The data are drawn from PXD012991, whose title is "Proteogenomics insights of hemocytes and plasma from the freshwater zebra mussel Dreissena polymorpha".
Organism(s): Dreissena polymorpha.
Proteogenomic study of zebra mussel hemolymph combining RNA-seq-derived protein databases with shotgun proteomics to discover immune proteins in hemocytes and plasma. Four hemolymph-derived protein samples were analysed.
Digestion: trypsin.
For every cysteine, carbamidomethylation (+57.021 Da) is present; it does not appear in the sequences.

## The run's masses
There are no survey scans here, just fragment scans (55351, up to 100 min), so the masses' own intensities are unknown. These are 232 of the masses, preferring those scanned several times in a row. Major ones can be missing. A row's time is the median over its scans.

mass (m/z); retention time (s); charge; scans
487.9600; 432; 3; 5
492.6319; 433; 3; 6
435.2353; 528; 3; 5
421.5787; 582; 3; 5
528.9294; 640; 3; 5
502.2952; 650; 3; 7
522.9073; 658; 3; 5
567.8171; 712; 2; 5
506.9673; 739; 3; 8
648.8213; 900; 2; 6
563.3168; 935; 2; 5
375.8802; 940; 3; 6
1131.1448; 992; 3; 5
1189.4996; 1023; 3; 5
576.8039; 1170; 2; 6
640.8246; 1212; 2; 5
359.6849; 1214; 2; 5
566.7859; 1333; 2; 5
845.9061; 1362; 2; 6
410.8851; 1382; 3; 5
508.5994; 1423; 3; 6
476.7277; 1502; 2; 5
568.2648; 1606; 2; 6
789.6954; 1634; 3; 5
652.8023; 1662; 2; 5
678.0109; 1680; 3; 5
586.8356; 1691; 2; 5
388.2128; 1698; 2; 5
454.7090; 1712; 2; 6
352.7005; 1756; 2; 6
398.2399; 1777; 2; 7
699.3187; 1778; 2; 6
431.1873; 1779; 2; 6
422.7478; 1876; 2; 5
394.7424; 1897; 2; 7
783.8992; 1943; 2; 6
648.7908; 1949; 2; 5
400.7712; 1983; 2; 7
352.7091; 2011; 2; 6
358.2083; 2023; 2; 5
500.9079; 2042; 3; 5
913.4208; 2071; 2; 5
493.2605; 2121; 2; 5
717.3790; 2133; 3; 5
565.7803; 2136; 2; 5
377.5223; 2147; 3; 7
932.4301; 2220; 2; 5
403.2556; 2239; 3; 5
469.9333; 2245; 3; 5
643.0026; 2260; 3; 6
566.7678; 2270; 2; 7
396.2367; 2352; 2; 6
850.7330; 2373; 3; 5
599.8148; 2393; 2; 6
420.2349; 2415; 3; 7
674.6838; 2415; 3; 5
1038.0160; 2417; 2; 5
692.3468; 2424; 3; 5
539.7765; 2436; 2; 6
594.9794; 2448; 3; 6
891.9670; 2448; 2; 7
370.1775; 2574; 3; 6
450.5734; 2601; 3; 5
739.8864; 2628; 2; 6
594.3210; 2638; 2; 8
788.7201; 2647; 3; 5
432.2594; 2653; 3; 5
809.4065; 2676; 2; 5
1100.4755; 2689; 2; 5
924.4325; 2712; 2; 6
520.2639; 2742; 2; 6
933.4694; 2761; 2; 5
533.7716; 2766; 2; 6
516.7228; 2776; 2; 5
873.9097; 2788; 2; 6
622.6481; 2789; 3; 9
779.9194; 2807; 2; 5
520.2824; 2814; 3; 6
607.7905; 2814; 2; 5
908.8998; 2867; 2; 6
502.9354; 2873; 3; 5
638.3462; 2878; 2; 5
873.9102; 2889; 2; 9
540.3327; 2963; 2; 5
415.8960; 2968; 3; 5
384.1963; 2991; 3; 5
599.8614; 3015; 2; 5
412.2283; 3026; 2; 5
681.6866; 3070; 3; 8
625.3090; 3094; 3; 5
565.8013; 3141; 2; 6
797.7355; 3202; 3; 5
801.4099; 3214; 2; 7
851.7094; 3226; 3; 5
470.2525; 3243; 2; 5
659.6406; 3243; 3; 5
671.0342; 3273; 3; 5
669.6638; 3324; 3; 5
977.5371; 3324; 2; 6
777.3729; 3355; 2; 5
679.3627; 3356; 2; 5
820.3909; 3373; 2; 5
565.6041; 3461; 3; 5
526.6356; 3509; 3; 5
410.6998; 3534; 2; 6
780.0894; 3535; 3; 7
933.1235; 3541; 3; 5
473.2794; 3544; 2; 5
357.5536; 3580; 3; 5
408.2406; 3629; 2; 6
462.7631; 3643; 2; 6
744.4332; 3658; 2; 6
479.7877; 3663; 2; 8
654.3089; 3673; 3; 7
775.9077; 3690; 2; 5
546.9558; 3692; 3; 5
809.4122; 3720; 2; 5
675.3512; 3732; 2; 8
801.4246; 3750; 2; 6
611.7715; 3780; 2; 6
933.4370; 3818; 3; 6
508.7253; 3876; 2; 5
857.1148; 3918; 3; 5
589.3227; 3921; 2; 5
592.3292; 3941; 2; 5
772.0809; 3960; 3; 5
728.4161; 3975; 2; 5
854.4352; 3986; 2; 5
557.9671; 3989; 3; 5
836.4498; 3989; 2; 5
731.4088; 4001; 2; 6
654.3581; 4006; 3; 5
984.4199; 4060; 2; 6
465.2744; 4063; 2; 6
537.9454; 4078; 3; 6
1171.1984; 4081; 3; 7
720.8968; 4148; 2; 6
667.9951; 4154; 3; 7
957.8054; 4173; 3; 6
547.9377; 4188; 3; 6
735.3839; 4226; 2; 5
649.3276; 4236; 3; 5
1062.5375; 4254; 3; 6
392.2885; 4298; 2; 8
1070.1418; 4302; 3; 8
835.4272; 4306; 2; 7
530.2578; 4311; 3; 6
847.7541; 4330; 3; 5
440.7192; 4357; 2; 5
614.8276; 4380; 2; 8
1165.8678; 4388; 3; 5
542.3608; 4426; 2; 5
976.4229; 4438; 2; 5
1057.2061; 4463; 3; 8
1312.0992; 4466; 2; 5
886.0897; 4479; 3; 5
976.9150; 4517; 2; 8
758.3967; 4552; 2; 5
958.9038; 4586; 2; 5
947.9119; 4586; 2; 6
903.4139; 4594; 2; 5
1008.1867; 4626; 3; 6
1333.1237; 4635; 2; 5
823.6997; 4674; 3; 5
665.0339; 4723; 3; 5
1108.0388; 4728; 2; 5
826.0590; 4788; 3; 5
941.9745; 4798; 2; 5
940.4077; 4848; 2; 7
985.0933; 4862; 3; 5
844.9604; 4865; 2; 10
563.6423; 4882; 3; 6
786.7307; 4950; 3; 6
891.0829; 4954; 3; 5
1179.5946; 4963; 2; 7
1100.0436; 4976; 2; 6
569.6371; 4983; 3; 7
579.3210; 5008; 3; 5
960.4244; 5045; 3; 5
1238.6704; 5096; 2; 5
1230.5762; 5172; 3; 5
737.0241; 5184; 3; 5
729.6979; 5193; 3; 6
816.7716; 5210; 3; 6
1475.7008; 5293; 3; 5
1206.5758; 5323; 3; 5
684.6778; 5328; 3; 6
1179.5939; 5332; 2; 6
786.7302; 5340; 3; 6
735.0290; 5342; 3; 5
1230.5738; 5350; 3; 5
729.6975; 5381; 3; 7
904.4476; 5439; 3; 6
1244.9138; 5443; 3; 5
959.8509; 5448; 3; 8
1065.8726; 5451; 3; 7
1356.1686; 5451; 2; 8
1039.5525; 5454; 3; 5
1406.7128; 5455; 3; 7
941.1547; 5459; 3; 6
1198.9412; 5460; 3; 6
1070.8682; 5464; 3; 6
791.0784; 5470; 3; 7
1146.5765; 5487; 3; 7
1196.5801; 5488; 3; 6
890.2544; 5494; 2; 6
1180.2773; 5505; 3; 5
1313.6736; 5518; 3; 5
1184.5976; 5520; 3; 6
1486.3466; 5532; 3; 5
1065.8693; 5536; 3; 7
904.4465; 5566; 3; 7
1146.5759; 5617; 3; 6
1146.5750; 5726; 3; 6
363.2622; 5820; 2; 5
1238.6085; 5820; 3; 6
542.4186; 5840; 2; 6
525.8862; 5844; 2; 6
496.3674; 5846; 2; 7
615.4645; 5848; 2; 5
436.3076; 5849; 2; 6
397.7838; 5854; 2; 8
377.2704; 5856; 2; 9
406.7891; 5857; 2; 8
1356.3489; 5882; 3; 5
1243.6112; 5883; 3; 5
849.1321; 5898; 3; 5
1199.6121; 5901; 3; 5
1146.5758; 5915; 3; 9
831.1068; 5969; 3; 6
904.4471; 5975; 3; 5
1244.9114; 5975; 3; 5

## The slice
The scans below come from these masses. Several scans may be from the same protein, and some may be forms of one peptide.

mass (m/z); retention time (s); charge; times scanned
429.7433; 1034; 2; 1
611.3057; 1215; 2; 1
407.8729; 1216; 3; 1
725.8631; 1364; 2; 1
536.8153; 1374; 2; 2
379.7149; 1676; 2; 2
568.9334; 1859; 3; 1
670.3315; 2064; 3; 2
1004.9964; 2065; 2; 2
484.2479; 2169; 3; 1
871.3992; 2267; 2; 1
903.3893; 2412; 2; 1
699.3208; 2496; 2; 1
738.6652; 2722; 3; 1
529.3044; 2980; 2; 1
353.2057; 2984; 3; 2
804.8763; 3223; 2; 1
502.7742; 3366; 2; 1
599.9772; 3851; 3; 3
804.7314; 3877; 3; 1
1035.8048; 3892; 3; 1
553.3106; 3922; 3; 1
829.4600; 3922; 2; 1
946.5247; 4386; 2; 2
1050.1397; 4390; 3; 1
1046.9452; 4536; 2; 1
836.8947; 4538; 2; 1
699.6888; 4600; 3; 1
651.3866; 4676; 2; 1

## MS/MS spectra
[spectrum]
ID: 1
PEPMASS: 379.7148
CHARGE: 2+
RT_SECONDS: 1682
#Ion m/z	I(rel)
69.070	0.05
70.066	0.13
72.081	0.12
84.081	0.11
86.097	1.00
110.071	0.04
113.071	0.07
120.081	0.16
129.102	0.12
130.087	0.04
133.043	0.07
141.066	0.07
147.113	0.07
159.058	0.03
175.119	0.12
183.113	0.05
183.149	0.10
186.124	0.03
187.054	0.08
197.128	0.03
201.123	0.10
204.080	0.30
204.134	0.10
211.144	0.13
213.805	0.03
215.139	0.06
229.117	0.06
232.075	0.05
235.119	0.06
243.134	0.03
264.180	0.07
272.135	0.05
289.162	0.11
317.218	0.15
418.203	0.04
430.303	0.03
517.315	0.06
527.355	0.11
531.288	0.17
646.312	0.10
Marked peaks:
* 147.113 = y1
* 204.134 = y2
* 317.218 = y3
* 430.303 = y4
* 527.355 = y5
* 264.180 = y5^2
* 232.075 = b2
* 129.102 = y1-H2O
* 130.087 = y1-NH3
* 186.124 = y2-H2O
* 133.043 = a1
* 204.080 = a2
* 183.149 = internal PI-CO
* 211.144 = internal PI
* 70.066 = imm(P)
* 84.081 = imm(K-NH3)
* 86.097 = imm(L/I)
Top hit: CAPIIGK
Estimated confidence: 0.99
Competing matches: n/a
Protein: TCTP domain-containing protein (DPMN_139283, A0A9D4G983)

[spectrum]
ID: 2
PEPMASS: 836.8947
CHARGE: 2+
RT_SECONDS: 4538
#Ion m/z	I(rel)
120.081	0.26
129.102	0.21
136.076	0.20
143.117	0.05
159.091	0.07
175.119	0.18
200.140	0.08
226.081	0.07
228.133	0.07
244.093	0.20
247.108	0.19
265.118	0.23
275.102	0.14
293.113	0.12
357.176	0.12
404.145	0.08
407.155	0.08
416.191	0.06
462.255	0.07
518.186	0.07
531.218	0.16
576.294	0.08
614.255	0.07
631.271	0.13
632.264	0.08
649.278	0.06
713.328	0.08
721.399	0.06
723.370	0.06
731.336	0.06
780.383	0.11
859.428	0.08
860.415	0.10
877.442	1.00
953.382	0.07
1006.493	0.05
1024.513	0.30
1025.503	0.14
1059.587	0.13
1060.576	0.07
Marked peaks:
* 462.255 = y4
* 576.294 = y5
* 723.370 = y6
* 780.383 = y7
* 877.442 = y8
* 1024.513 = y9
* 293.113 = b2
* 649.278 = b5
* 129.102 = y1-H2O
* 859.428 = y8-H2O
* 860.415 = y8-NH3
* 1006.493 = y9-H2O
* 275.102 = b2-H2O
* 404.145 = b3-H2O
* 518.186 = b4-H2O
* 631.271 = b5-H2O
* 632.264 = b5-NH3
* 265.118 = a2
* 200.140 = internal NL-CO
* 226.081 = internal EN-H2O
* 228.133 = internal NL
* 244.093 = internal EN
* 357.176 = internal ENL
* 407.155 = internal YEN
* 416.191 = internal PGFN
* 531.218 = internal PGFND
* 120.081 = imm(F)
* 136.076 = imm(Y)
Top hit: EYENLFPGFNDTVK
Estimated confidence: 0.99
Competing matches: n/a
Protein: Coatomer WD associated region domain-containing protein (DPMN_161814, A0A9D4END0)

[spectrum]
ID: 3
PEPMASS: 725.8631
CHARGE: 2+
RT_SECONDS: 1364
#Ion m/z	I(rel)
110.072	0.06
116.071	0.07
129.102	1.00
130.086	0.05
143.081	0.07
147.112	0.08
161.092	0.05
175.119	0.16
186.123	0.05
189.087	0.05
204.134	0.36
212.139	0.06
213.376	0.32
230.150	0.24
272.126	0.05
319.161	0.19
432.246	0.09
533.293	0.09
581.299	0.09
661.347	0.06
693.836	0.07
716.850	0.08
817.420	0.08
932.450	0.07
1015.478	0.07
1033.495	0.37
Marked peaks:
* 147.112 = y1
* 204.134 = y2
* 319.161 = y3
* 432.246 = y4
* 533.293 = y5
* 817.420 = y7
* 932.450 = y8
* 1033.495 = y9
* 581.299 = y10^2
* 189.087 = b2
* 129.102 = y1-H2O
* 130.086 = y1-NH3
* 186.123 = y2-H2O
* 1015.478 = y9-H2O
* 272.126 = b3-H2O
* 161.092 = a2
* 716.850 = p-H2O^2
* 212.139 = internal TK-H2O
* 230.150 = internal TK
* 110.072 = imm(H)
Top hit: STTKTDFHTLDGK
Estimated confidence: 0.99
Competing matches: n/a
Protein: Serpin domain-containing protein (DPMN_055935, A0A9D4HR26)

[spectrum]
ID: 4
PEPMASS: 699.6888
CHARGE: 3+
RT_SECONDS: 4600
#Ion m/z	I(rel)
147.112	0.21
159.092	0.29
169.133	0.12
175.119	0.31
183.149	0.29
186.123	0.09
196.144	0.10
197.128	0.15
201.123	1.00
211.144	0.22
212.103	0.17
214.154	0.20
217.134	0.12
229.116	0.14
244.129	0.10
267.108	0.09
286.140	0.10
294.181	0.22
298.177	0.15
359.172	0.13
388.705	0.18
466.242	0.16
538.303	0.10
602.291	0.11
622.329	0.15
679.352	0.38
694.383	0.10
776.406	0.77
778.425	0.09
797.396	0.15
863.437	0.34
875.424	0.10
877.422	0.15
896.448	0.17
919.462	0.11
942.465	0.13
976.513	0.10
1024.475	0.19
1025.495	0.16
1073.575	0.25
Marked peaks:
* 175.119 = y1
* 466.242 = y4
* 622.329 = y6
* 679.352 = y7
* 776.406 = y8
* 388.705 = y8^2
* 863.437 = y9
* 976.513 = y10
* 1073.575 = y11
* 244.129 = b2
* 602.291 = b5
* 877.422 = b7
* 1024.475 = b8
* 212.103 = internal PGG
* 298.177 = internal PLS
* 359.172 = internal PNF
Top hit: KDPNFFQFPLSPGGVAYGR
Estimated confidence: 0.99
Competing matches: n/a
Protein: NADH dehydrogenase [ubiquinone] 1 beta subcomplex subunit 9 (DPMN_173401, A0A9D4IHJ2)

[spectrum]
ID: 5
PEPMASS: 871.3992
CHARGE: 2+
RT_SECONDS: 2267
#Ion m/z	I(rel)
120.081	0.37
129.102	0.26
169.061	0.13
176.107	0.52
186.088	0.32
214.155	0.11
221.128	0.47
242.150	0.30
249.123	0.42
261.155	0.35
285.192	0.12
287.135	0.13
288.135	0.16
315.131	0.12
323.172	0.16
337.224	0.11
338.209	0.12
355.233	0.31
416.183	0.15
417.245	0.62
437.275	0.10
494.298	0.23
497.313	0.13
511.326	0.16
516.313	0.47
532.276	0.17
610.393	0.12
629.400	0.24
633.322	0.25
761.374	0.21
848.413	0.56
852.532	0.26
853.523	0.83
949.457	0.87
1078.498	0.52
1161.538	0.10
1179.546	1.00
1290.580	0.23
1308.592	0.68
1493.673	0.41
Marked peaks:
* 532.276 = y4
* 633.322 = y5
* 761.374 = y6
* 848.413 = y7
* 949.457 = y8
* 1078.498 = y9
* 1179.546 = y10
* 1308.592 = y11
* 1493.673 = y13
* 249.123 = b2
* 1161.538 = y10-H2O
* 1290.580 = y11-H2O
* 288.135 = b3-H2O
* 221.128 = a2
* 186.088 = internal GQ
* 287.135 = internal TGQ
* 315.131 = internal GQE
* 120.081 = imm(F)
Top hit: FTGQETETSQTRDEL
Estimated confidence: 0.98
Competing matches: n/a
Protein: a variant or close relative of Serpin domain-containing protein (DPMN_055935, A0A9D4HR26)

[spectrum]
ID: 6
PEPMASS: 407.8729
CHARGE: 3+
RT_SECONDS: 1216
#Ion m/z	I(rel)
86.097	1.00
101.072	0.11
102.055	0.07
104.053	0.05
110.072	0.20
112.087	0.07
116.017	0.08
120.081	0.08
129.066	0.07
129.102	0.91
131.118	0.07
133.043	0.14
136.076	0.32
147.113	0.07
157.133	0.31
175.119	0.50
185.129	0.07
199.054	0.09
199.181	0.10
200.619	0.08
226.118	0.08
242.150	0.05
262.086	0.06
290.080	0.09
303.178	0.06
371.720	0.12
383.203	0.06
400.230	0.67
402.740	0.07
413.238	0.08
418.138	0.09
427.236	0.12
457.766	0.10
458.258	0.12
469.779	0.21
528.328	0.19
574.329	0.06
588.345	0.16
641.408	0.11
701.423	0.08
Marked peaks:
* 175.119 = y1
* 303.178 = y2
* 400.230 = y3
* 200.619 = y3^2
* 528.328 = y4
* 641.408 = y5
* 402.740 = y6^2
* 290.080 = b2
* 418.138 = b3
* 383.203 = y3-NH3
* 458.258 = y7-NH3^2
* 133.043 = a1
* 262.086 = a2
* 226.118 = internal PQ
* 86.097 = imm(L/I)
* 101.072 = imm(Q)
* 102.055 = imm(E)
* 112.087 = imm(R-NH3)
* 136.076 = imm(Y)
Top hit: CEQYLKPQR
Estimated confidence: 0.99
Competing matches: n/a
Protein: Coatomer WD associated region domain-containing protein (DPMN_161814, A0A9D4END0)

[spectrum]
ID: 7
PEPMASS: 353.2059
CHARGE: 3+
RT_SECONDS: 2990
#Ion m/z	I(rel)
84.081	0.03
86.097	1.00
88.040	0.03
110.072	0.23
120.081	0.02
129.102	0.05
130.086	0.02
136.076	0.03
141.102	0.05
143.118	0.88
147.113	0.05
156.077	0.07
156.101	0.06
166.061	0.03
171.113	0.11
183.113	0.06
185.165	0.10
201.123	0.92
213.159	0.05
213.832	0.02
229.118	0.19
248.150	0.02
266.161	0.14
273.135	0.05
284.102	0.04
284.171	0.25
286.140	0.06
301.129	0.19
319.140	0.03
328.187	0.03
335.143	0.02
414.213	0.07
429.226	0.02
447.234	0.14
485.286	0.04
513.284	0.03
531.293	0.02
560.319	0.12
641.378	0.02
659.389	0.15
Marked peaks:
* 147.113 = y1
* 284.171 = y2
* 447.234 = y3
* 560.319 = y4
* 659.389 = y5
* 171.113 = b2
* 286.140 = b3
* 129.102 = y1-H2O
* 130.086 = y1-NH3
* 266.161 = y2-H2O
* 429.226 = y3-H2O
* 143.118 = a2
* 185.165 = internal IV-CO
* 201.123 = internal LD-CO
* 213.159 = internal IV
* 229.118 = internal LD
* 273.135 = internal YH-CO
* 301.129 = internal YH
* 328.187 = internal DIV
* 414.213 = internal IYH
* 513.284 = internal VIYH
* 84.081 = imm(K-NH3)
* 86.097 = imm(L/I)
* 88.040 = imm(D)
* 110.072 = imm(H)
* 136.076 = imm(Y)
Top hit: GLDIVIYHK
Estimated confidence: 0.99
Competing matches: n/a
Protein: TCTP domain-containing protein (DPMN_139283, A0A9D4G983)

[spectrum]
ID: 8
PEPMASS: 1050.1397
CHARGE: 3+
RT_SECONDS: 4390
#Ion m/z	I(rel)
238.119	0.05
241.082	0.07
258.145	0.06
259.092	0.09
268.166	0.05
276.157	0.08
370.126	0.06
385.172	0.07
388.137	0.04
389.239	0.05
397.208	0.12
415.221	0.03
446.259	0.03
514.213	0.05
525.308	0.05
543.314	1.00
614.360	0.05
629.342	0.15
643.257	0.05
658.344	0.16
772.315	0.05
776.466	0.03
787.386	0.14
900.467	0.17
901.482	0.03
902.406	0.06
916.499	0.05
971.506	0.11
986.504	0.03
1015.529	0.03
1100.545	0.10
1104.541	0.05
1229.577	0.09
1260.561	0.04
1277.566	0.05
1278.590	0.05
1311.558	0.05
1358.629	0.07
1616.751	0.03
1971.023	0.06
Marked peaks:
* 276.157 = y2
* 389.239 = y3
* 446.259 = y4
* 543.314 = y5
* 658.344 = y6
* 787.386 = y7
* 900.467 = y8
* 971.506 = y9
* 1100.545 = y10
* 1229.577 = y11
* 1358.629 = y12
* 902.406 = b9
* 1277.566 = b13
* 258.145 = y2-H2O
* 525.308 = y5-H2O
* 1260.561 = b13-NH3
* 241.082 = internal EE-H2O
* 259.092 = internal EE
* 268.166 = internal PGL
* 370.126 = internal EEE-H2O
* 385.172 = internal PSAE
* 388.137 = internal EEE
* 397.208 = internal PGLE
* 514.213 = internal PSAEE
* 643.257 = internal PSAEEE
Top hit: K(+43.01)GESIDASAFGGNPSAEEEEEALEDPGLEK
Estimated confidence: 0.30
Competing matches: (+43.01)-KGESIDASAFGGNPSAEEEEEALEDPGLEK (0.10)
Too few site-determining ions to place the modification firmly.
Protein: TCTP domain-containing protein (DPMN_139283, A0A9D4G983), if the peptide is right

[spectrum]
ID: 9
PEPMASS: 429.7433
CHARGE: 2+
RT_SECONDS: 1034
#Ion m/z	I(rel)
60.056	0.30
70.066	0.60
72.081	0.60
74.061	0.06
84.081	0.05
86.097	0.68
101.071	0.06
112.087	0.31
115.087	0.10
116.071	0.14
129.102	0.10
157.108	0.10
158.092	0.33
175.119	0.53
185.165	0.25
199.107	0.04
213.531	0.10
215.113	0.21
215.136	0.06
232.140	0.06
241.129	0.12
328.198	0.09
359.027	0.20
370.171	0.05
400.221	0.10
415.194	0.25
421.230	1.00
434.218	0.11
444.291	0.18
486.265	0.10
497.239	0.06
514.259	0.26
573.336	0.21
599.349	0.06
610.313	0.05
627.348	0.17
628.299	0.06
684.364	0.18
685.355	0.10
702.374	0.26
Marked peaks:
* 175.119 = y1
* 232.140 = y2
* 444.291 = y4
* 573.336 = y5
* 702.374 = y6
* 415.194 = b3
* 514.259 = b4
* 627.348 = b5
* 684.364 = b6
* 157.108 = y1-H2O
* 158.092 = y1-NH3
* 215.113 = y2-NH3
* 328.198 = y3-NH3
* 685.355 = y6-NH3
* 497.239 = b4-NH3
* 610.313 = b5-NH3
* 486.265 = a4
* 599.349 = a5
* 421.230 = p-NH3^2
* 72.081 = imm(V)
* 86.097 = imm(L/I)
* 112.087 = imm(R-NH3)
Top hit: REEVLGR
Estimated confidence: 0.99
Competing matches: n/a
Protein: Spectrin alpha chain (DPMN_193545, A0A9D4BBQ2)

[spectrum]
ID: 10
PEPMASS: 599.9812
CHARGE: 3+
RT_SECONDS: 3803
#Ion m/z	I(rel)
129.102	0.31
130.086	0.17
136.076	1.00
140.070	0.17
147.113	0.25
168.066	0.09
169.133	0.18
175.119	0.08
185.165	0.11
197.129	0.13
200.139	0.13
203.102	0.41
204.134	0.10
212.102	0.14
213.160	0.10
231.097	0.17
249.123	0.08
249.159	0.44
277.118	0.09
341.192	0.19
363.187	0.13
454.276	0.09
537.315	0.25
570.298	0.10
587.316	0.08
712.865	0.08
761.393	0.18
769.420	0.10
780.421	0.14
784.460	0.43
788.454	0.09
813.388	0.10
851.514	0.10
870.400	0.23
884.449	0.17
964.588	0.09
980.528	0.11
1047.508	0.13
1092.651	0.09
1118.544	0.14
Marked peaks:
* 147.113 = y1
* 980.528 = y8
* 712.865 = y12^2
* 761.393 = y13^2
* 129.102 = y1-H2O
* 130.086 = y1-NH3
* 249.159 = a2
* 136.076 = imm(Y)
Top hit: LYPNSDKSILEDYIK
Estimated confidence: 0.90
Competing matches: n/a
Protein: Serpin domain-containing protein (DPMN_055935, A0A9D4HR26)

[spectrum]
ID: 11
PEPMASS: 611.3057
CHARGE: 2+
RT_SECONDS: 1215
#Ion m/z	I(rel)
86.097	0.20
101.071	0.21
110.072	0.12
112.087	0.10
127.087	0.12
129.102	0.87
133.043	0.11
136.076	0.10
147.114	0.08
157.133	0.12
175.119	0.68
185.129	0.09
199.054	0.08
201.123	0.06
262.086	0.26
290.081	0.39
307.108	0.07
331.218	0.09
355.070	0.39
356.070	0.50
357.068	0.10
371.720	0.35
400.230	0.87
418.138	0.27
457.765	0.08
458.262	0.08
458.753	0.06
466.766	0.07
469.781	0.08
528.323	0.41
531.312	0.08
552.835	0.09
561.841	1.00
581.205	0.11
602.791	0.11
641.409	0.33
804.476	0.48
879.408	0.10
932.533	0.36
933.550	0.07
Same neutral mass as scan 6, in a different charge state and at about the same time. The peaks in common include scan 6's b2, b3, y1, y3, y4 and y5.
Marked peaks:
* 175.119 = y1
* 400.230 = y3
* 528.323 = y4
* 641.409 = y5
* 804.476 = y6
* 932.533 = y7
* 466.766 = y7^2
* 290.081 = b2
* 418.138 = b3
* 581.205 = b4
* 458.262 = y7-NH3^2
* 133.043 = a1
* 262.086 = a2
* 602.791 = p-NH3^2
* 86.097 = imm(L/I)
* 101.071 = imm(Q)
* 112.087 = imm(R-NH3)
* 136.076 = imm(Y)
Top hit: CEQYLKPQR
Estimated confidence: 0.99
Competing matches: n/a
Protein: Coatomer WD associated region domain-containing protein (DPMN_161814, A0A9D4END0)

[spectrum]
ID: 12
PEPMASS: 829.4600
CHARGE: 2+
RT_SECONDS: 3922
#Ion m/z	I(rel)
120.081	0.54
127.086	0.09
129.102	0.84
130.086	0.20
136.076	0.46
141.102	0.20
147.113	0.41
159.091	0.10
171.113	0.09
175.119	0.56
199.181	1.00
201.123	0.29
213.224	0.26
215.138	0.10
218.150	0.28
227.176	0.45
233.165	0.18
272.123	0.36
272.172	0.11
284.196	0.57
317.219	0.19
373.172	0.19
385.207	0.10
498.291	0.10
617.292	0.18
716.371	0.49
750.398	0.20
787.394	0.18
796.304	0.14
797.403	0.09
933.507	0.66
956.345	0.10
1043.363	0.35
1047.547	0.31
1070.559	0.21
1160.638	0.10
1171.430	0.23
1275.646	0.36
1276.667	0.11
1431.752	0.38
Marked peaks:
* 147.113 = y1
* 218.150 = y2
* 317.219 = y3
* 933.507 = y8
* 1047.547 = y9
* 1160.638 = y10
* 1275.646 = y11
* 1431.752 = y13
* 716.371 = y13^2
* 227.176 = b2
* 284.196 = b3
* 498.291 = b5
* 129.102 = y1-H2O
* 130.086 = y1-NH3
* 201.123 = y2-NH3
* 199.181 = a2
* 171.113 = internal IG
* 272.123 = internal GVD
* 385.207 = internal IGVD
* 617.292 = internal PDKFE
* 120.081 = imm(F)
Top hit: IIGVDLNPDKFEVAK
Estimated confidence: 0.99
Competing matches: n/a
Protein: S-(hydroxymethyl)glutathione dehydrogenase (DPMN_032745, A0A9D4M778)

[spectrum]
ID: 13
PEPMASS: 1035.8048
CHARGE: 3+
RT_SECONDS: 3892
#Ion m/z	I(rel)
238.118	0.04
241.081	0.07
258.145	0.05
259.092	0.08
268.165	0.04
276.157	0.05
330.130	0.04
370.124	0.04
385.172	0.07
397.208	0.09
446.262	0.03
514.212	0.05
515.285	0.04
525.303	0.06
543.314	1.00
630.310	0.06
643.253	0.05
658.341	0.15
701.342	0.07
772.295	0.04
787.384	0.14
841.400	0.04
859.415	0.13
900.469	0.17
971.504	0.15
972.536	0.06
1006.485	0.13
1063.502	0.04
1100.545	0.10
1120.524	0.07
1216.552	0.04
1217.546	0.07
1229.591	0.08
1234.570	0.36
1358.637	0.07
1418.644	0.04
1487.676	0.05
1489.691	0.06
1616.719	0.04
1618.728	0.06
Marked peaks:
* 276.157 = y2
* 446.262 = y4
* 543.314 = y5
* 658.341 = y6
* 787.384 = y7
* 900.469 = y8
* 971.504 = y9
* 1100.545 = y10
* 1229.591 = y11
* 1358.637 = y12
* 1487.676 = y13
* 1616.719 = y14
* 515.285 = b5
* 258.145 = b5^2
* 630.310 = b6
* 701.342 = b7
* 859.415 = b9
* 1006.485 = b10
* 1063.502 = b11
* 1120.524 = b12
* 1234.570 = b13
* 1418.644 = b15
* 1489.691 = b16
* 1618.728 = b17
* 525.303 = y5-H2O
* 385.172 = b4-NH3
* 841.400 = b9-H2O
* 1216.552 = b13-H2O
* 1217.546 = b13-NH3
* 241.081 = internal EE-H2O
* 259.092 = internal EE
* 268.165 = internal PGL
* 330.130 = internal AEE
* 397.208 = internal PGLE
* 514.212 = internal PSAEE
* 643.253 = internal PSAEEE
Top hit: KGESIDASAFGGNPSAEEEEEALEDPGLEK
Estimated confidence: 0.99
Competing matches: n/a
Protein: TCTP domain-containing protein (DPMN_139283, A0A9D4G983)

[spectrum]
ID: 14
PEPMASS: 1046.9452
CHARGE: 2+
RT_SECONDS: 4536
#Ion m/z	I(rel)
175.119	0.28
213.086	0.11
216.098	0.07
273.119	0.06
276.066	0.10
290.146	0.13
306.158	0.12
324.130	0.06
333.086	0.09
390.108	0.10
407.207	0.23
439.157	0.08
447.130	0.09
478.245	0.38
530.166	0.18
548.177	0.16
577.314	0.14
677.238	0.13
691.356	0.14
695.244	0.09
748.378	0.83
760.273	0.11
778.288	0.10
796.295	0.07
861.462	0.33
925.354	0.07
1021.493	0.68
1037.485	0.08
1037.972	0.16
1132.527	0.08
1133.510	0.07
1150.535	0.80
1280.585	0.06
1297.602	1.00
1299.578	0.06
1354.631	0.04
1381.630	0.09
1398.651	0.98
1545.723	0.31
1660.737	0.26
Marked peaks:
* 175.119 = y1
* 306.158 = y2
* 407.207 = y3
* 478.245 = y4
* 577.314 = y5
* 691.356 = y6
* 748.378 = y7
* 861.462 = y8
* 1021.493 = y9
* 1150.535 = y10
* 1297.602 = y11
* 1398.651 = y12
* 1545.723 = y13
* 1660.737 = y14
* 216.098 = b3
* 273.119 = b4
* 548.177 = b6
* 695.244 = b7
* 796.295 = b8
* 1132.527 = y10-H2O
* 1133.510 = y10-NH3
* 1280.585 = y11-NH3
* 1381.630 = y12-NH3
* 530.166 = b6-H2O
* 677.238 = b7-H2O
* 778.288 = b8-H2O
* 925.354 = b9-H2O
* 276.066 = internal CD
* 333.086 = internal GCD
* 390.108 = internal GGCD
Top hit: TGGGCDFTFECIGNVATMR
Estimated confidence: 0.99
Competing matches: n/a
Protein: S-(hydroxymethyl)glutathione dehydrogenase (DPMN_032745, A0A9D4M778)

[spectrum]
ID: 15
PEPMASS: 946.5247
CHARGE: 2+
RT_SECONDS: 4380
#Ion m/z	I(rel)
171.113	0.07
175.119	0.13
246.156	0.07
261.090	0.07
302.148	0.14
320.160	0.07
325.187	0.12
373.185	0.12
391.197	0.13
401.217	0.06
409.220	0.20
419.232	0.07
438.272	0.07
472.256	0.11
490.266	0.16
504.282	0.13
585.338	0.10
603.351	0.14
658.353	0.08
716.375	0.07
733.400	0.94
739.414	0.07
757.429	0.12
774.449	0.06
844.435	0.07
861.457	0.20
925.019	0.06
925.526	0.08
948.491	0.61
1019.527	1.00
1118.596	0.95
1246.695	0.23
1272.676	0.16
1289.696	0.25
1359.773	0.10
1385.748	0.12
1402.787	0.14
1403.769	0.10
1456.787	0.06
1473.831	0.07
Marked peaks:
* 175.119 = y1
* 246.156 = y2
* 409.220 = y3
* 733.400 = y6
* 861.457 = y7
* 948.491 = y8
* 1019.527 = y9
* 1118.596 = y10
* 1289.696 = y11
* 1402.787 = y12
* 1473.831 = y13
* 171.113 = b2
* 419.232 = b4
* 490.266 = b5
* 603.351 = b6
* 774.449 = b7
* 716.375 = y6-NH3
* 844.435 = y7-NH3
* 1272.676 = y11-NH3
* 1385.748 = y12-NH3
* 1456.787 = y13-NH3
* 401.217 = b4-H2O
* 472.256 = b5-H2O
* 585.338 = b6-H2O
* 757.429 = b7-NH3
* 302.148 = internal AFT-H2O
* 320.160 = internal AFT
* 325.187 = internal PNI
* 391.197 = internal NIY
Top hit: VAFTALK(+43.01)VASQPNIYAR
Estimated confidence: 0.90
Competing matches: n/a
Protein: C1q domain-containing protein (DPMN_101474, A0A9D4LJE6)

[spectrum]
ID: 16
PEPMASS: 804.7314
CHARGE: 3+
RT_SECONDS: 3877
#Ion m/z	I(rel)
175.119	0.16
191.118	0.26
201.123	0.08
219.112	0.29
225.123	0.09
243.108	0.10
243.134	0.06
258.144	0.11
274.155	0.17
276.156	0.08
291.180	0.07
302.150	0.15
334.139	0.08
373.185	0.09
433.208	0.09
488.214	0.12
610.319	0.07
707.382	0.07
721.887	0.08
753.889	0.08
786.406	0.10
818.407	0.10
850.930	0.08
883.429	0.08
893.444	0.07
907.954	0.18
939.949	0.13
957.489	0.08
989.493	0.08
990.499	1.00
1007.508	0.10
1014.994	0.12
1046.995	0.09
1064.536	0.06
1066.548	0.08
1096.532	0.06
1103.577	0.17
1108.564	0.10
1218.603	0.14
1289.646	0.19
Marked peaks:
* 175.119 = y1
* 753.889 = y15^2
* 818.407 = y16^2
* 939.949 = y18^2
* 989.493 = y19^2
* 1046.995 = y20^2
* 1096.532 = y21^2
* 219.112 = b2
* 433.208 = b4
* 721.887 = y15-CH4SO^2
* 786.406 = y16-CH4SO^2
* 907.954 = y18-CH4SO^2
* 957.489 = y19-CH4SO^2
* 1014.994 = y20-CH4SO^2
* 1064.536 = y21-CH4SO^2
* 191.118 = a2
Top hit: AFVDVNEEGTEAAAATAATIM(+15.99)RR at M+2
Estimated confidence: 0.90
Competing matches: n/a
Protein: Serpin domain-containing protein (DPMN_055935, A0A9D4HR26)

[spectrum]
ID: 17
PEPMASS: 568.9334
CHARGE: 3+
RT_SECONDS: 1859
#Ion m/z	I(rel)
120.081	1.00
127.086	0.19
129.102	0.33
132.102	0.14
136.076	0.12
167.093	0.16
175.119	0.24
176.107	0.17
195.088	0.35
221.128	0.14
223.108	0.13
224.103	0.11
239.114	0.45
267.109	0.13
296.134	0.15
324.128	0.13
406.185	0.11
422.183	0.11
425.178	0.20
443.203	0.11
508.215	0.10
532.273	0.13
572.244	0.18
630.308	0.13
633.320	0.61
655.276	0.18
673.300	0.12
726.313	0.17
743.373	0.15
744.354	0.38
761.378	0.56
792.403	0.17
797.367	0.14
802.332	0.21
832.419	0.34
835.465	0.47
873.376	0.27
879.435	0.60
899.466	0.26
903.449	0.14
Marked peaks:
* 132.102 = y1
* 532.273 = y4
* 633.320 = y5
* 761.378 = y6
* 832.419 = y7
* 903.449 = y8
* 443.203 = b4
* 572.244 = b5
* 673.300 = b6
* 802.332 = b7
* 873.376 = b8
* 743.373 = y6-H2O
* 744.354 = y6-NH3
* 655.276 = b6-H2O
* 221.128 = a2
* 167.093 = internal GH-CO
* 195.088 = internal GH
* 239.114 = internal HE-CO
* 267.109 = internal HE
* 296.134 = internal TGH
* 324.128 = internal GHE
* 425.178 = internal TGHE
* 120.081 = imm(F)
Top hit: FTGHETEAAQTRDEL
Estimated confidence: 0.99
Competing matches: n/a
Protein: Serpin domain-containing protein (DPMN_055935, A0A9D4HR26)

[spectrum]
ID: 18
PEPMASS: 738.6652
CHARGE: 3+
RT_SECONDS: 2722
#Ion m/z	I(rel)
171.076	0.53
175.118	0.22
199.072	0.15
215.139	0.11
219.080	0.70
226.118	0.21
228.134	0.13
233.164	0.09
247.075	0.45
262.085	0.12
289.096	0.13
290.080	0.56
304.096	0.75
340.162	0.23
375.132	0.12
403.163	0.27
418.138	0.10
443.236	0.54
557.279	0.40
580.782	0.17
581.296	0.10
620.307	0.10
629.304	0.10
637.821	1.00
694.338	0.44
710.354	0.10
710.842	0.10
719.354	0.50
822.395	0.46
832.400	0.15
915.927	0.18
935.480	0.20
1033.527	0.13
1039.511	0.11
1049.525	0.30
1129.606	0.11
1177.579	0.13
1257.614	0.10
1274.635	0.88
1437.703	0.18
Marked peaks:
* 175.118 = y1
* 443.236 = y4
* 557.279 = y5
* 694.338 = y6
* 822.395 = y7
* 935.480 = y8
* 1049.525 = y9
* 1177.579 = y10
* 1274.635 = y11
* 637.821 = y11^2
* 1437.703 = y12
* 719.354 = y12^2
* 247.075 = b2
* 304.096 = b3
* 375.132 = b4
* 580.782 = y10-NH3^2
* 1257.614 = y11-NH3
* 629.304 = y11-NH3^2
* 710.842 = y12-NH3^2
* 219.080 = a2
* 226.118 = internal PQ
* 228.134 = internal NI
* 262.085 = internal CE-CO
* 289.096 = internal GAC
* 290.080 = internal CE
* 340.162 = internal PQN
* 403.163 = internal CEI
* 418.138 = internal GACE
Top hit: DMGACEIYPQNIQHNPNGR
Estimated confidence: 0.99
Competing matches: n/a
Protein: Coatomer WD associated region domain-containing protein (DPMN_161814, A0A9D4END0)

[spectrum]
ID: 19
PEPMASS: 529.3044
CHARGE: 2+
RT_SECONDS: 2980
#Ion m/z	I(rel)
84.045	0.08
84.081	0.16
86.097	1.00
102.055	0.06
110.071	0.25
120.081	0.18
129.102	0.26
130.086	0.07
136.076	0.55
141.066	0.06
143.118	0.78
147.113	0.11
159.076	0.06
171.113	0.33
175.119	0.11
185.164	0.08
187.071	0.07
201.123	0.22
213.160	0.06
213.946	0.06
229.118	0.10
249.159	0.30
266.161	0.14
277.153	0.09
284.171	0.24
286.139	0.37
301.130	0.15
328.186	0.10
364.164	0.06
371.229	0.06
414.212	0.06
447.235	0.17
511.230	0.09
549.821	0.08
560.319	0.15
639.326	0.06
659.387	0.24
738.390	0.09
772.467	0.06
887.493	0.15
Same neutral mass as scan 7, in a different charge state and at about the same time. Shared peaks include scan 7's b2, b3, y1, y2, y3, y4 and y5.
Marked peaks:
* 147.113 = y1
* 284.171 = y2
* 447.235 = y3
* 560.319 = y4
* 659.387 = y5
* 772.467 = y6
* 887.493 = y7
* 171.113 = b2
* 286.139 = b3
* 129.102 = y1-H2O
* 130.086 = y1-NH3
* 266.161 = y2-H2O
* 143.118 = a2
* 185.164 = internal IV-CO
* 201.123 = internal LD-CO
* 213.160 = internal IV
* 229.118 = internal LD
* 249.159 = internal IY-CO
* 277.153 = internal IY
* 301.130 = internal YH
* 328.186 = internal DIV
* 414.212 = internal IYH
* 84.081 = imm(K-NH3)
* 86.097 = imm(L/I)
* 110.071 = imm(H)
* 136.076 = imm(Y)
Top hit: GLDIVIYHK
Estimated confidence: 0.99
Competing matches: n/a
Protein: TCTP domain-containing protein (DPMN_139283, A0A9D4G983)

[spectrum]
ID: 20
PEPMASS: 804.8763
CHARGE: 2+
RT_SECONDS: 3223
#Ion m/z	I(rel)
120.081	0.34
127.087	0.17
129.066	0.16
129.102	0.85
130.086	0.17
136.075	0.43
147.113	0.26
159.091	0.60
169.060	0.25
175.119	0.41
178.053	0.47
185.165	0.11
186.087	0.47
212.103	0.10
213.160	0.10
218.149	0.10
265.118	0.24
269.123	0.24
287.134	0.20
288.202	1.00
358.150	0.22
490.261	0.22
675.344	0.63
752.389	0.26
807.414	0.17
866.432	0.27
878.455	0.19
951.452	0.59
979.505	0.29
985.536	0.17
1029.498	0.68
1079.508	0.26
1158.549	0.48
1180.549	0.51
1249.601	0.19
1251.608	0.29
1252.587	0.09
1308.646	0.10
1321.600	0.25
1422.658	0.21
Marked peaks:
* 175.119 = y1
* 675.344 = y6
* 951.452 = y8
* 1079.508 = y9
* 1180.549 = y10
* 358.150 = b3
* 120.081 = imm(F)
* 159.091 = imm(W)
Top hit: GNWATQFEPNSTTR
Estimated confidence: 0.90
Competing matches: n/a
Protein: a variant or close relative of Serpin domain-containing protein (DPMN_055935, A0A9D4HR26)

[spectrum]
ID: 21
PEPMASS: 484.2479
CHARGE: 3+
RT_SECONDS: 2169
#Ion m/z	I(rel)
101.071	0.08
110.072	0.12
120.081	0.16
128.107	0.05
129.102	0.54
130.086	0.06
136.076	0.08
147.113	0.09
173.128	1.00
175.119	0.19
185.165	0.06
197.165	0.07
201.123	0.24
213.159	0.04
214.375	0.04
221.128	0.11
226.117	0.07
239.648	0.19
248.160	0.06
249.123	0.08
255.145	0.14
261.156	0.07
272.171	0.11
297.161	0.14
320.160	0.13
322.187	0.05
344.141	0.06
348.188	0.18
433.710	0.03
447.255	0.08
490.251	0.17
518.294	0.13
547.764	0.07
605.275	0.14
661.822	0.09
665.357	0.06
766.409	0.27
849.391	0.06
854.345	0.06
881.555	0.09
Marked peaks:
* 175.119 = y1
* 239.648 = y3^2
* 297.161 = y4^2
* 433.710 = y7^2
* 490.251 = y8^2
* 547.764 = y9^2
* 605.275 = y10^2
* 661.822 = y11^2
* 849.391 = y7-NH3
* 120.081 = imm(F)
Top hit: KIDDISADDFRR
Estimated confidence: 0.99
Competing matches: n/a
Protein: 17-beta-hydroxysteroid dehydrogenase 14 (DPMN_013765, A0A9D4N883)
Likely interfering peptide: TVTFAVSNK, charge 2, m/z 483.77; its peaks: y1 147.113, b2 201.123, y2 261.156, y3 348.188, y4 447.255, y5 518.294, y6 665.357, y7 766.409

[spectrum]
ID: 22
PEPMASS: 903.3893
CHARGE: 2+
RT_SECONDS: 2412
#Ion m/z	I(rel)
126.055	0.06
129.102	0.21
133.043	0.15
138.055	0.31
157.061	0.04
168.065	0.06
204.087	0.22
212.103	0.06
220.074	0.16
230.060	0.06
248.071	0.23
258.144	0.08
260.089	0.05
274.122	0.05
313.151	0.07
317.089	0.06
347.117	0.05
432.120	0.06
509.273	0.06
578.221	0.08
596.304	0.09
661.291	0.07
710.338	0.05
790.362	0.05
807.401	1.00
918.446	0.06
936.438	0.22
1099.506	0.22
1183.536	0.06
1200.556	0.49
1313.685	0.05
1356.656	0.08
Marked peaks:
* 509.273 = y4
* 596.304 = y5
* 807.401 = y7
* 936.438 = y8
* 1099.506 = y9
* 1200.556 = y10
* 1356.656 = y12
* 248.071 = b2
* 129.102 = y1-H2O
* 258.144 = y2-NH3
* 1183.536 = y10-NH3
* 230.060 = b2-H2O
* 317.089 = b3-H2O
* 432.120 = b4-H2O
* 133.043 = a1
* 220.074 = a2
* 212.103 = internal PN
* 260.089 = internal SDG
* 347.117 = internal SSDG
* 661.291 = internal PNSSFQ
Top hit: CSSDGVTYEPNSSFQK
Estimated confidence: 0.99
Competing matches: n/a
Protein: Uncharacterized protein (DPMN_031328, A0A9D4M2D1)

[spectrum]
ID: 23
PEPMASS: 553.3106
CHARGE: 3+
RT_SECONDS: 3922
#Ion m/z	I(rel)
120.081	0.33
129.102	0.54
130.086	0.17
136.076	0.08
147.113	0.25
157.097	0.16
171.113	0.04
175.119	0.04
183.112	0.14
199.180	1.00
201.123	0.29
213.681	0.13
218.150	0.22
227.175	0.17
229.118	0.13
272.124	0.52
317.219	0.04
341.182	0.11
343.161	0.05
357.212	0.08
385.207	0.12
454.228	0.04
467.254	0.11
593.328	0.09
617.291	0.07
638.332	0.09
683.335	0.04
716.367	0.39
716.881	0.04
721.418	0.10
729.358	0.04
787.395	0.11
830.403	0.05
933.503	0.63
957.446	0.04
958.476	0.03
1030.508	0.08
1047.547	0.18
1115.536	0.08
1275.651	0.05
Same neutral mass as scan 12, at another charge and at about the same time. Recurring here: scan 12's b2, y1, y2, y3, y8, y9 and y11.
Marked peaks:
* 147.113 = y1
* 218.150 = y2
* 317.219 = y3
* 593.328 = y5
* 721.418 = y6
* 933.503 = y8
* 467.254 = y8^2
* 1047.547 = y9
* 1275.651 = y11
* 638.332 = y11^2
* 227.175 = b2
* 129.102 = y1-H2O
* 130.086 = y1-NH3
* 201.123 = y2-NH3
* 1030.508 = y9-NH3
* 199.180 = a2
* 157.097 = internal GV
* 171.113 = internal IG
* 229.118 = internal DL
* 272.124 = internal GVD
* 341.182 = internal PDK
* 343.161 = internal DLN
* 385.207 = internal IGVD
* 617.291 = internal PDKFE
* 120.081 = imm(F)
Top hit: IIGVDLNPDKFEVAK
Estimated confidence: 0.99
Competing matches: n/a
Protein: S-(hydroxymethyl)glutathione dehydrogenase (DPMN_032745, A0A9D4M778)

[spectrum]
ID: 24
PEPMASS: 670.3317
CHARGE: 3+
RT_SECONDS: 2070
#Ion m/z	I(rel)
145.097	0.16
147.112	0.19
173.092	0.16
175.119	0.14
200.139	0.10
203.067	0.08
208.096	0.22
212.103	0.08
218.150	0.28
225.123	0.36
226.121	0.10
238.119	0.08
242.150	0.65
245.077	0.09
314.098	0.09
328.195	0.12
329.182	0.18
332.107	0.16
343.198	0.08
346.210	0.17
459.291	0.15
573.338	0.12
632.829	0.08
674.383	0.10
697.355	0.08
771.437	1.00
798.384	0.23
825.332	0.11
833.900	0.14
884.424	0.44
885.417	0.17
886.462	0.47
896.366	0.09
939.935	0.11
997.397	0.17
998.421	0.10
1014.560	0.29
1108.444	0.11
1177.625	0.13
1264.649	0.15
Marked peaks:
* 147.112 = y1
* 218.150 = y2
* 346.210 = y3
* 459.291 = y4
* 573.338 = y5
* 674.383 = y6
* 771.437 = y7
* 886.462 = y8
* 1014.560 = y9
* 1177.625 = y10
* 1264.649 = y11
* 632.829 = y11^2
* 697.355 = y12^2
* 798.384 = y14^2
* 833.900 = y15^2
* 884.424 = y16^2
* 242.150 = b2
* 343.198 = b3
* 200.139 = y2-H2O
* 328.195 = y3-H2O
* 329.182 = y3-NH3
* 939.935 = y17-NH3^2
* 225.123 = b2-NH3
* 145.097 = internal TA-CO
* 173.092 = internal TA
* 203.067 = internal SD
* 245.077 = internal DE
* 314.098 = internal SDE-H2O
* 332.107 = internal SDE
Top hit: LQTASDESYKDPTNLQAK
Estimated confidence: 0.99
Competing matches: n/a
Protein: Spectrin alpha chain (DPMN_193545, A0A9D4BBQ2)

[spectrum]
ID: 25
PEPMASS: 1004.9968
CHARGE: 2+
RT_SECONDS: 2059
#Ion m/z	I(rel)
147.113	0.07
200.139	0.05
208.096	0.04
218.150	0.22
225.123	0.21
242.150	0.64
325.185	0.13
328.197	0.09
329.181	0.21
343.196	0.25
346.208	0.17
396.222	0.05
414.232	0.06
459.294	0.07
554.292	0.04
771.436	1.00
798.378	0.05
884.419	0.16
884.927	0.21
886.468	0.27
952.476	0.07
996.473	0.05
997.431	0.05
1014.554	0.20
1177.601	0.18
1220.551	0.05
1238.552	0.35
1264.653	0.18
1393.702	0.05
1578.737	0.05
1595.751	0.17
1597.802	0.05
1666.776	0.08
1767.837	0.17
Same neutral mass as scan 24, at another charge and at about the same time. The peaks in common include that scan's y3, y4, y7, y8, y9, y11, y14^2 and y16^2.
Marked peaks:
* 147.113 = y1
* 218.150 = y2
* 346.208 = y3
* 459.294 = y4
* 771.436 = y7
* 886.468 = y8
* 1014.554 = y9
* 1264.653 = y11
* 1393.702 = y12
* 1595.751 = y14
* 798.378 = y14^2
* 1666.776 = y15
* 1767.837 = y16
* 884.419 = y16^2
* 242.150 = b2
* 343.196 = b3
* 414.232 = b4
* 1238.552 = b11
* 200.139 = y2-H2O
* 328.197 = y3-H2O
* 329.181 = y3-NH3
* 1578.737 = y14-NH3
* 225.123 = b2-NH3
* 325.185 = b3-H2O
* 396.222 = b4-H2O
* 1220.551 = b11-H2O
* 996.473 = p-NH3^2
* 554.292 = internal PTNLQ
* 884.927 = y16^2 isotope
Top hit: LQTASDESYKDPTNLQAK
Estimated confidence: 0.99
Competing matches: n/a
Protein: Spectrin alpha chain (DPMN_193545, A0A9D4BBQ2)

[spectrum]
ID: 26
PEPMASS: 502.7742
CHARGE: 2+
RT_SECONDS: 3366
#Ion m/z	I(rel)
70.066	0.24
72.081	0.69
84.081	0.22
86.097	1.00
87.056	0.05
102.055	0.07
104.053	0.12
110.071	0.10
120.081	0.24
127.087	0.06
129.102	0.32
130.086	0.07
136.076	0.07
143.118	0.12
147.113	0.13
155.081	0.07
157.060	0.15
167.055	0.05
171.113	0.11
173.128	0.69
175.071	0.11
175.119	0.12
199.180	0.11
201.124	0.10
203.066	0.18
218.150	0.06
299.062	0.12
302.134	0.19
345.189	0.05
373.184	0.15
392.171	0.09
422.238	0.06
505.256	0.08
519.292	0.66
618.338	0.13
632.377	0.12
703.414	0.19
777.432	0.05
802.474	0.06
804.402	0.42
Marked peaks:
* 147.113 = y1
* 218.150 = y2
* 422.238 = y4
* 519.292 = y5
* 632.377 = y6
* 703.414 = y7
* 203.066 = b2
* 302.134 = b3
* 129.102 = y1-H2O
* 130.086 = y1-NH3
* 201.124 = y2-NH3
* 175.071 = a2
* 127.087 = internal PG-CO
* 143.118 = internal VA-CO
* 155.081 = internal PG
* 171.113 = internal VA
* 373.184 = internal PGFA
* 70.066 = imm(P)
* 72.081 = imm(V)
* 84.081 = imm(K-NH3)
* 86.097 = imm(L/I)
* 120.081 = imm(F)
Top hit: SDVALPGFAK
Estimated confidence: 0.99
Competing matches: n/a
Protein: Ferritin (DPMN_167929, A0A9D4IZ26)
Likely interfering peptide: SIGELLGCR, charge 2, m/z 502.76; its peaks: y1 175.119, y3 392.171, y4 505.256, y5 618.338, y7 804.402

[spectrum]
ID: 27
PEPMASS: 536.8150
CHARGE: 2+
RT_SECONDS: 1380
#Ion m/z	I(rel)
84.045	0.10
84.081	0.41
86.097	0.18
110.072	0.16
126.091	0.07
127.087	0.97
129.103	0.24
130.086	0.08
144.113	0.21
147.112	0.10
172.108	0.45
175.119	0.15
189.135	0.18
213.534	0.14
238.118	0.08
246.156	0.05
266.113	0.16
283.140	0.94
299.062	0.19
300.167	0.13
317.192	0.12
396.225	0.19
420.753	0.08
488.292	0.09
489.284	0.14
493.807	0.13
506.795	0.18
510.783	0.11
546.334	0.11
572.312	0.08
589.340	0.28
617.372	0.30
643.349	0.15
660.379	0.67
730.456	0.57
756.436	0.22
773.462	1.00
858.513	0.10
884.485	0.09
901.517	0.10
Marked peaks: none made
Top hit: unknown

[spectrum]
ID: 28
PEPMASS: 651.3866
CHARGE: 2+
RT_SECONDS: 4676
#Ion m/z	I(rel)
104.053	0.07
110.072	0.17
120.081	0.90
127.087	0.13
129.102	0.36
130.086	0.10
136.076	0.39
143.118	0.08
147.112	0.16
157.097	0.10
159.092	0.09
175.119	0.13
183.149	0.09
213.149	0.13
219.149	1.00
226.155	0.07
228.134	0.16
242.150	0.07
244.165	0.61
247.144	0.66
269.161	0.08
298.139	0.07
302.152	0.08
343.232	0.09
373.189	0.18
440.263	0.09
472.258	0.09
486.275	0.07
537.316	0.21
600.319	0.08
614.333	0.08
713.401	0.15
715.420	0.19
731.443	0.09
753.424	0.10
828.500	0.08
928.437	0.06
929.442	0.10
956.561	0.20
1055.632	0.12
Marked peaks:
* 147.112 = y1
* 244.165 = y2
* 343.232 = y3
* 715.420 = y7
* 828.500 = y8
* 956.561 = y10
* 1055.632 = y11
* 247.144 = b2
* 129.102 = y1-H2O
* 130.086 = y1-NH3
* 226.155 = y2-H2O
* 219.149 = a2
* 157.097 = internal VG
* 228.134 = internal VGA
* 242.150 = internal GAL
* 302.152 = internal LGM
* 373.189 = internal ALGM
* 104.053 = imm(M)
* 120.081 = imm(F)
Top hit: VFVGALGMIAVPK
Estimated confidence: 0.99
Competing matches: n/a
Protein: NADPH-dependent FMN reductase-like domain-containing protein (DPMN_187333, A0A9D4DRC7)

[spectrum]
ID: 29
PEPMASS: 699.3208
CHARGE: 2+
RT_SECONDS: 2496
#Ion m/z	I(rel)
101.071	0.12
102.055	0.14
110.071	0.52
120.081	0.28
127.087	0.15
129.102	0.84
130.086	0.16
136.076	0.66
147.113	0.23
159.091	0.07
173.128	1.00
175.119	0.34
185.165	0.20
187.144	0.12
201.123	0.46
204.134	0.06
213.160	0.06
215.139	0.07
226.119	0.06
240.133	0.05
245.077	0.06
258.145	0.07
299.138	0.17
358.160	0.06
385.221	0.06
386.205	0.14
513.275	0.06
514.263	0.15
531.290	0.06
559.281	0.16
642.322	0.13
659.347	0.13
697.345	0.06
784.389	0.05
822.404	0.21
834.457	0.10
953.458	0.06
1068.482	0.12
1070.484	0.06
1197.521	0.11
Marked peaks:
* 147.113 = y1
* 531.290 = y4
* 659.347 = y5
* 822.404 = y6
* 953.458 = y7
* 1068.482 = y8
* 1197.521 = y9
* 201.123 = b2
* 129.102 = y1-H2O
* 130.086 = y1-NH3
* 258.145 = y2-NH3
* 385.221 = y3-H2O
* 386.205 = y3-NH3
* 513.275 = y4-H2O
* 514.263 = y4-NH3
* 642.322 = y5-NH3
* 173.128 = a2
* 245.077 = internal ED
* 358.160 = internal LED
* 101.071 = imm(Q)
* 102.055 = imm(E)
* 136.076 = imm(Y)
Top hit: SLEDMYQQQQK
Estimated confidence: 0.99
Competing matches: n/a
Protein: C1q domain-containing protein (DPMN_101474, A0A9D4LJE6)

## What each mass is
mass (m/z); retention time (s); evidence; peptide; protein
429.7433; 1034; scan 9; REEVLGR; Spectrin alpha chain (A0A9D4BBQ2)
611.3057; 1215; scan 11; CEQYLKPQR; Coatomer WD associated region domain-containing protein (A0A9D4END0)
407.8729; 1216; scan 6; CEQYLKPQR; Coatomer WD associated region domain-containing protein (A0A9D4END0)
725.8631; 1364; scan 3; STTKTDFHTLDGK; Serpin domain-containing protein (A0A9D4HR26)
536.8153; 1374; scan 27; no label; -
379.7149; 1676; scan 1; CAPIIGK; TCTP domain-containing protein (A0A9D4G983)
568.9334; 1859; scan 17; FTGHETEAAQTRDEL; Serpin domain-containing protein (A0A9D4HR26)
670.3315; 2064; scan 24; LQTASDESYKDPTNLQAK; Spectrin alpha chain (A0A9D4BBQ2)
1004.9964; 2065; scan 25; LQTASDESYKDPTNLQAK; Spectrin alpha chain (A0A9D4BBQ2)
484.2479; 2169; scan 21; KIDDISADDFRR; 17-beta-hydroxysteroid dehydrogenase 14 (A0A9D4N883)
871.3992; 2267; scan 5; FTGQETETSQTRDEL; a variant or close relative of Serpin domain-containing protein (A0A9D4HR26)
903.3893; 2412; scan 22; CSSDGVTYEPNSSFQK; Uncharacterized protein (A0A9D4M2D1)
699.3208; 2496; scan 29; SLEDMYQQQQK; C1q domain-containing protein (A0A9D4LJE6)
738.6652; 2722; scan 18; DMGACEIYPQNIQHNPNGR; Coatomer WD associated region domain-containing protein (A0A9D4END0)
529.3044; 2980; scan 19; GLDIVIYHK; TCTP domain-containing protein (A0A9D4G983)
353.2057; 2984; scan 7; GLDIVIYHK; TCTP domain-containing protein (A0A9D4G983)
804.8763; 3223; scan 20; GNWATQFEPNSTTR; a variant or close relative of Serpin domain-containing protein (A0A9D4HR26)
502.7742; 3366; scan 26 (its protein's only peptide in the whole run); SDVALPGFAK; Ferritin (A0A9D4IZ26) (rests on one peptide)
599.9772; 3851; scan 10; LYPNSDKSILEDYIK; Serpin domain-containing protein (A0A9D4HR26)
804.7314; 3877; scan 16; AFVDVNEEGTEAAAATAATIM(+15.99)RR at M+2; Serpin domain-containing protein (A0A9D4HR26)
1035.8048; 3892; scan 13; KGESIDASAFGGNPSAEEEEEALEDPGLEK; TCTP domain-containing protein (A0A9D4G983)
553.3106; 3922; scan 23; IIGVDLNPDKFEVAK; S-(hydroxymethyl)glutathione dehydrogenase (A0A9D4M778)
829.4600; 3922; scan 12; IIGVDLNPDKFEVAK; S-(hydroxymethyl)glutathione dehydrogenase (A0A9D4M778)
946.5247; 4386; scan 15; VAFTALK(+43.01)VASQPNIYAR; C1q domain-containing protein (A0A9D4LJE6)
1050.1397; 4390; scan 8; K(+43.01)GESIDASAFGGNPSAEEEEEALEDPGLEK (only a guess); TCTP domain-containing protein (A0A9D4G983), if the peptide is right
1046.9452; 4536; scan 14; TGGGCDFTFECIGNVATMR; S-(hydroxymethyl)glutathione dehydrogenase (A0A9D4M778)
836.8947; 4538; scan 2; EYENLFPGFNDTVK; Coatomer WD associated region domain-containing protein (A0A9D4END0)
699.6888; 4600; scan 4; KDPNFFQFPLSPGGVAYGR; NADH dehydrogenase [ubiquinone] 1 beta subcomplex subunit 9 (A0A9D4IHJ2)
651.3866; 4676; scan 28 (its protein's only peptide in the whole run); VFVGALGMIAVPK; NADPH-dependent FMN reductase-like domain-containing protein (A0A9D4DRC7) (rests on one peptide)

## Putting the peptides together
- Scans 1, 7, 13 and 19: 3 peptides of TCTP domain-containing protein (DPMN_139283, A0A9D4G983). These scans cover residues 39-77 and 153-159 of its 181 residues. Scan 8 may belong here too.
- Scans 2, 6, 11 and 18: 3 peptides of Coatomer WD associated region domain-containing protein (DPMN_161814, A0A9D4END0). These scans cover residues 18-36 and 462-484 of its 737 residues.
- Scans 3, 5, 10, 16, 17 and 20: 6 peptides of Serpin domain-containing protein (DPMN_055935, A0A9D4HR26) or of its close relatives.
- Scans 9, 24 and 25: 2 peptides of Spectrin alpha chain (DPMN_193545, A0A9D4BBQ2). These scans cover residues 22-28 and 67-84 of its 140 residues.
- Scans 12, 14 and 23: 2 peptides of S-(hydroxymethyl)glutathione dehydrogenase (DPMN_032745, A0A9D4M778). These scans cover residues 221-235 and 260-278 of its 377 residues.
- Scans 15 and 29: 2 peptides of C1q domain-containing protein (DPMN_101474, A0A9D4LJE6). These scans cover residues 82-92 and 131-147 of its 327 residues.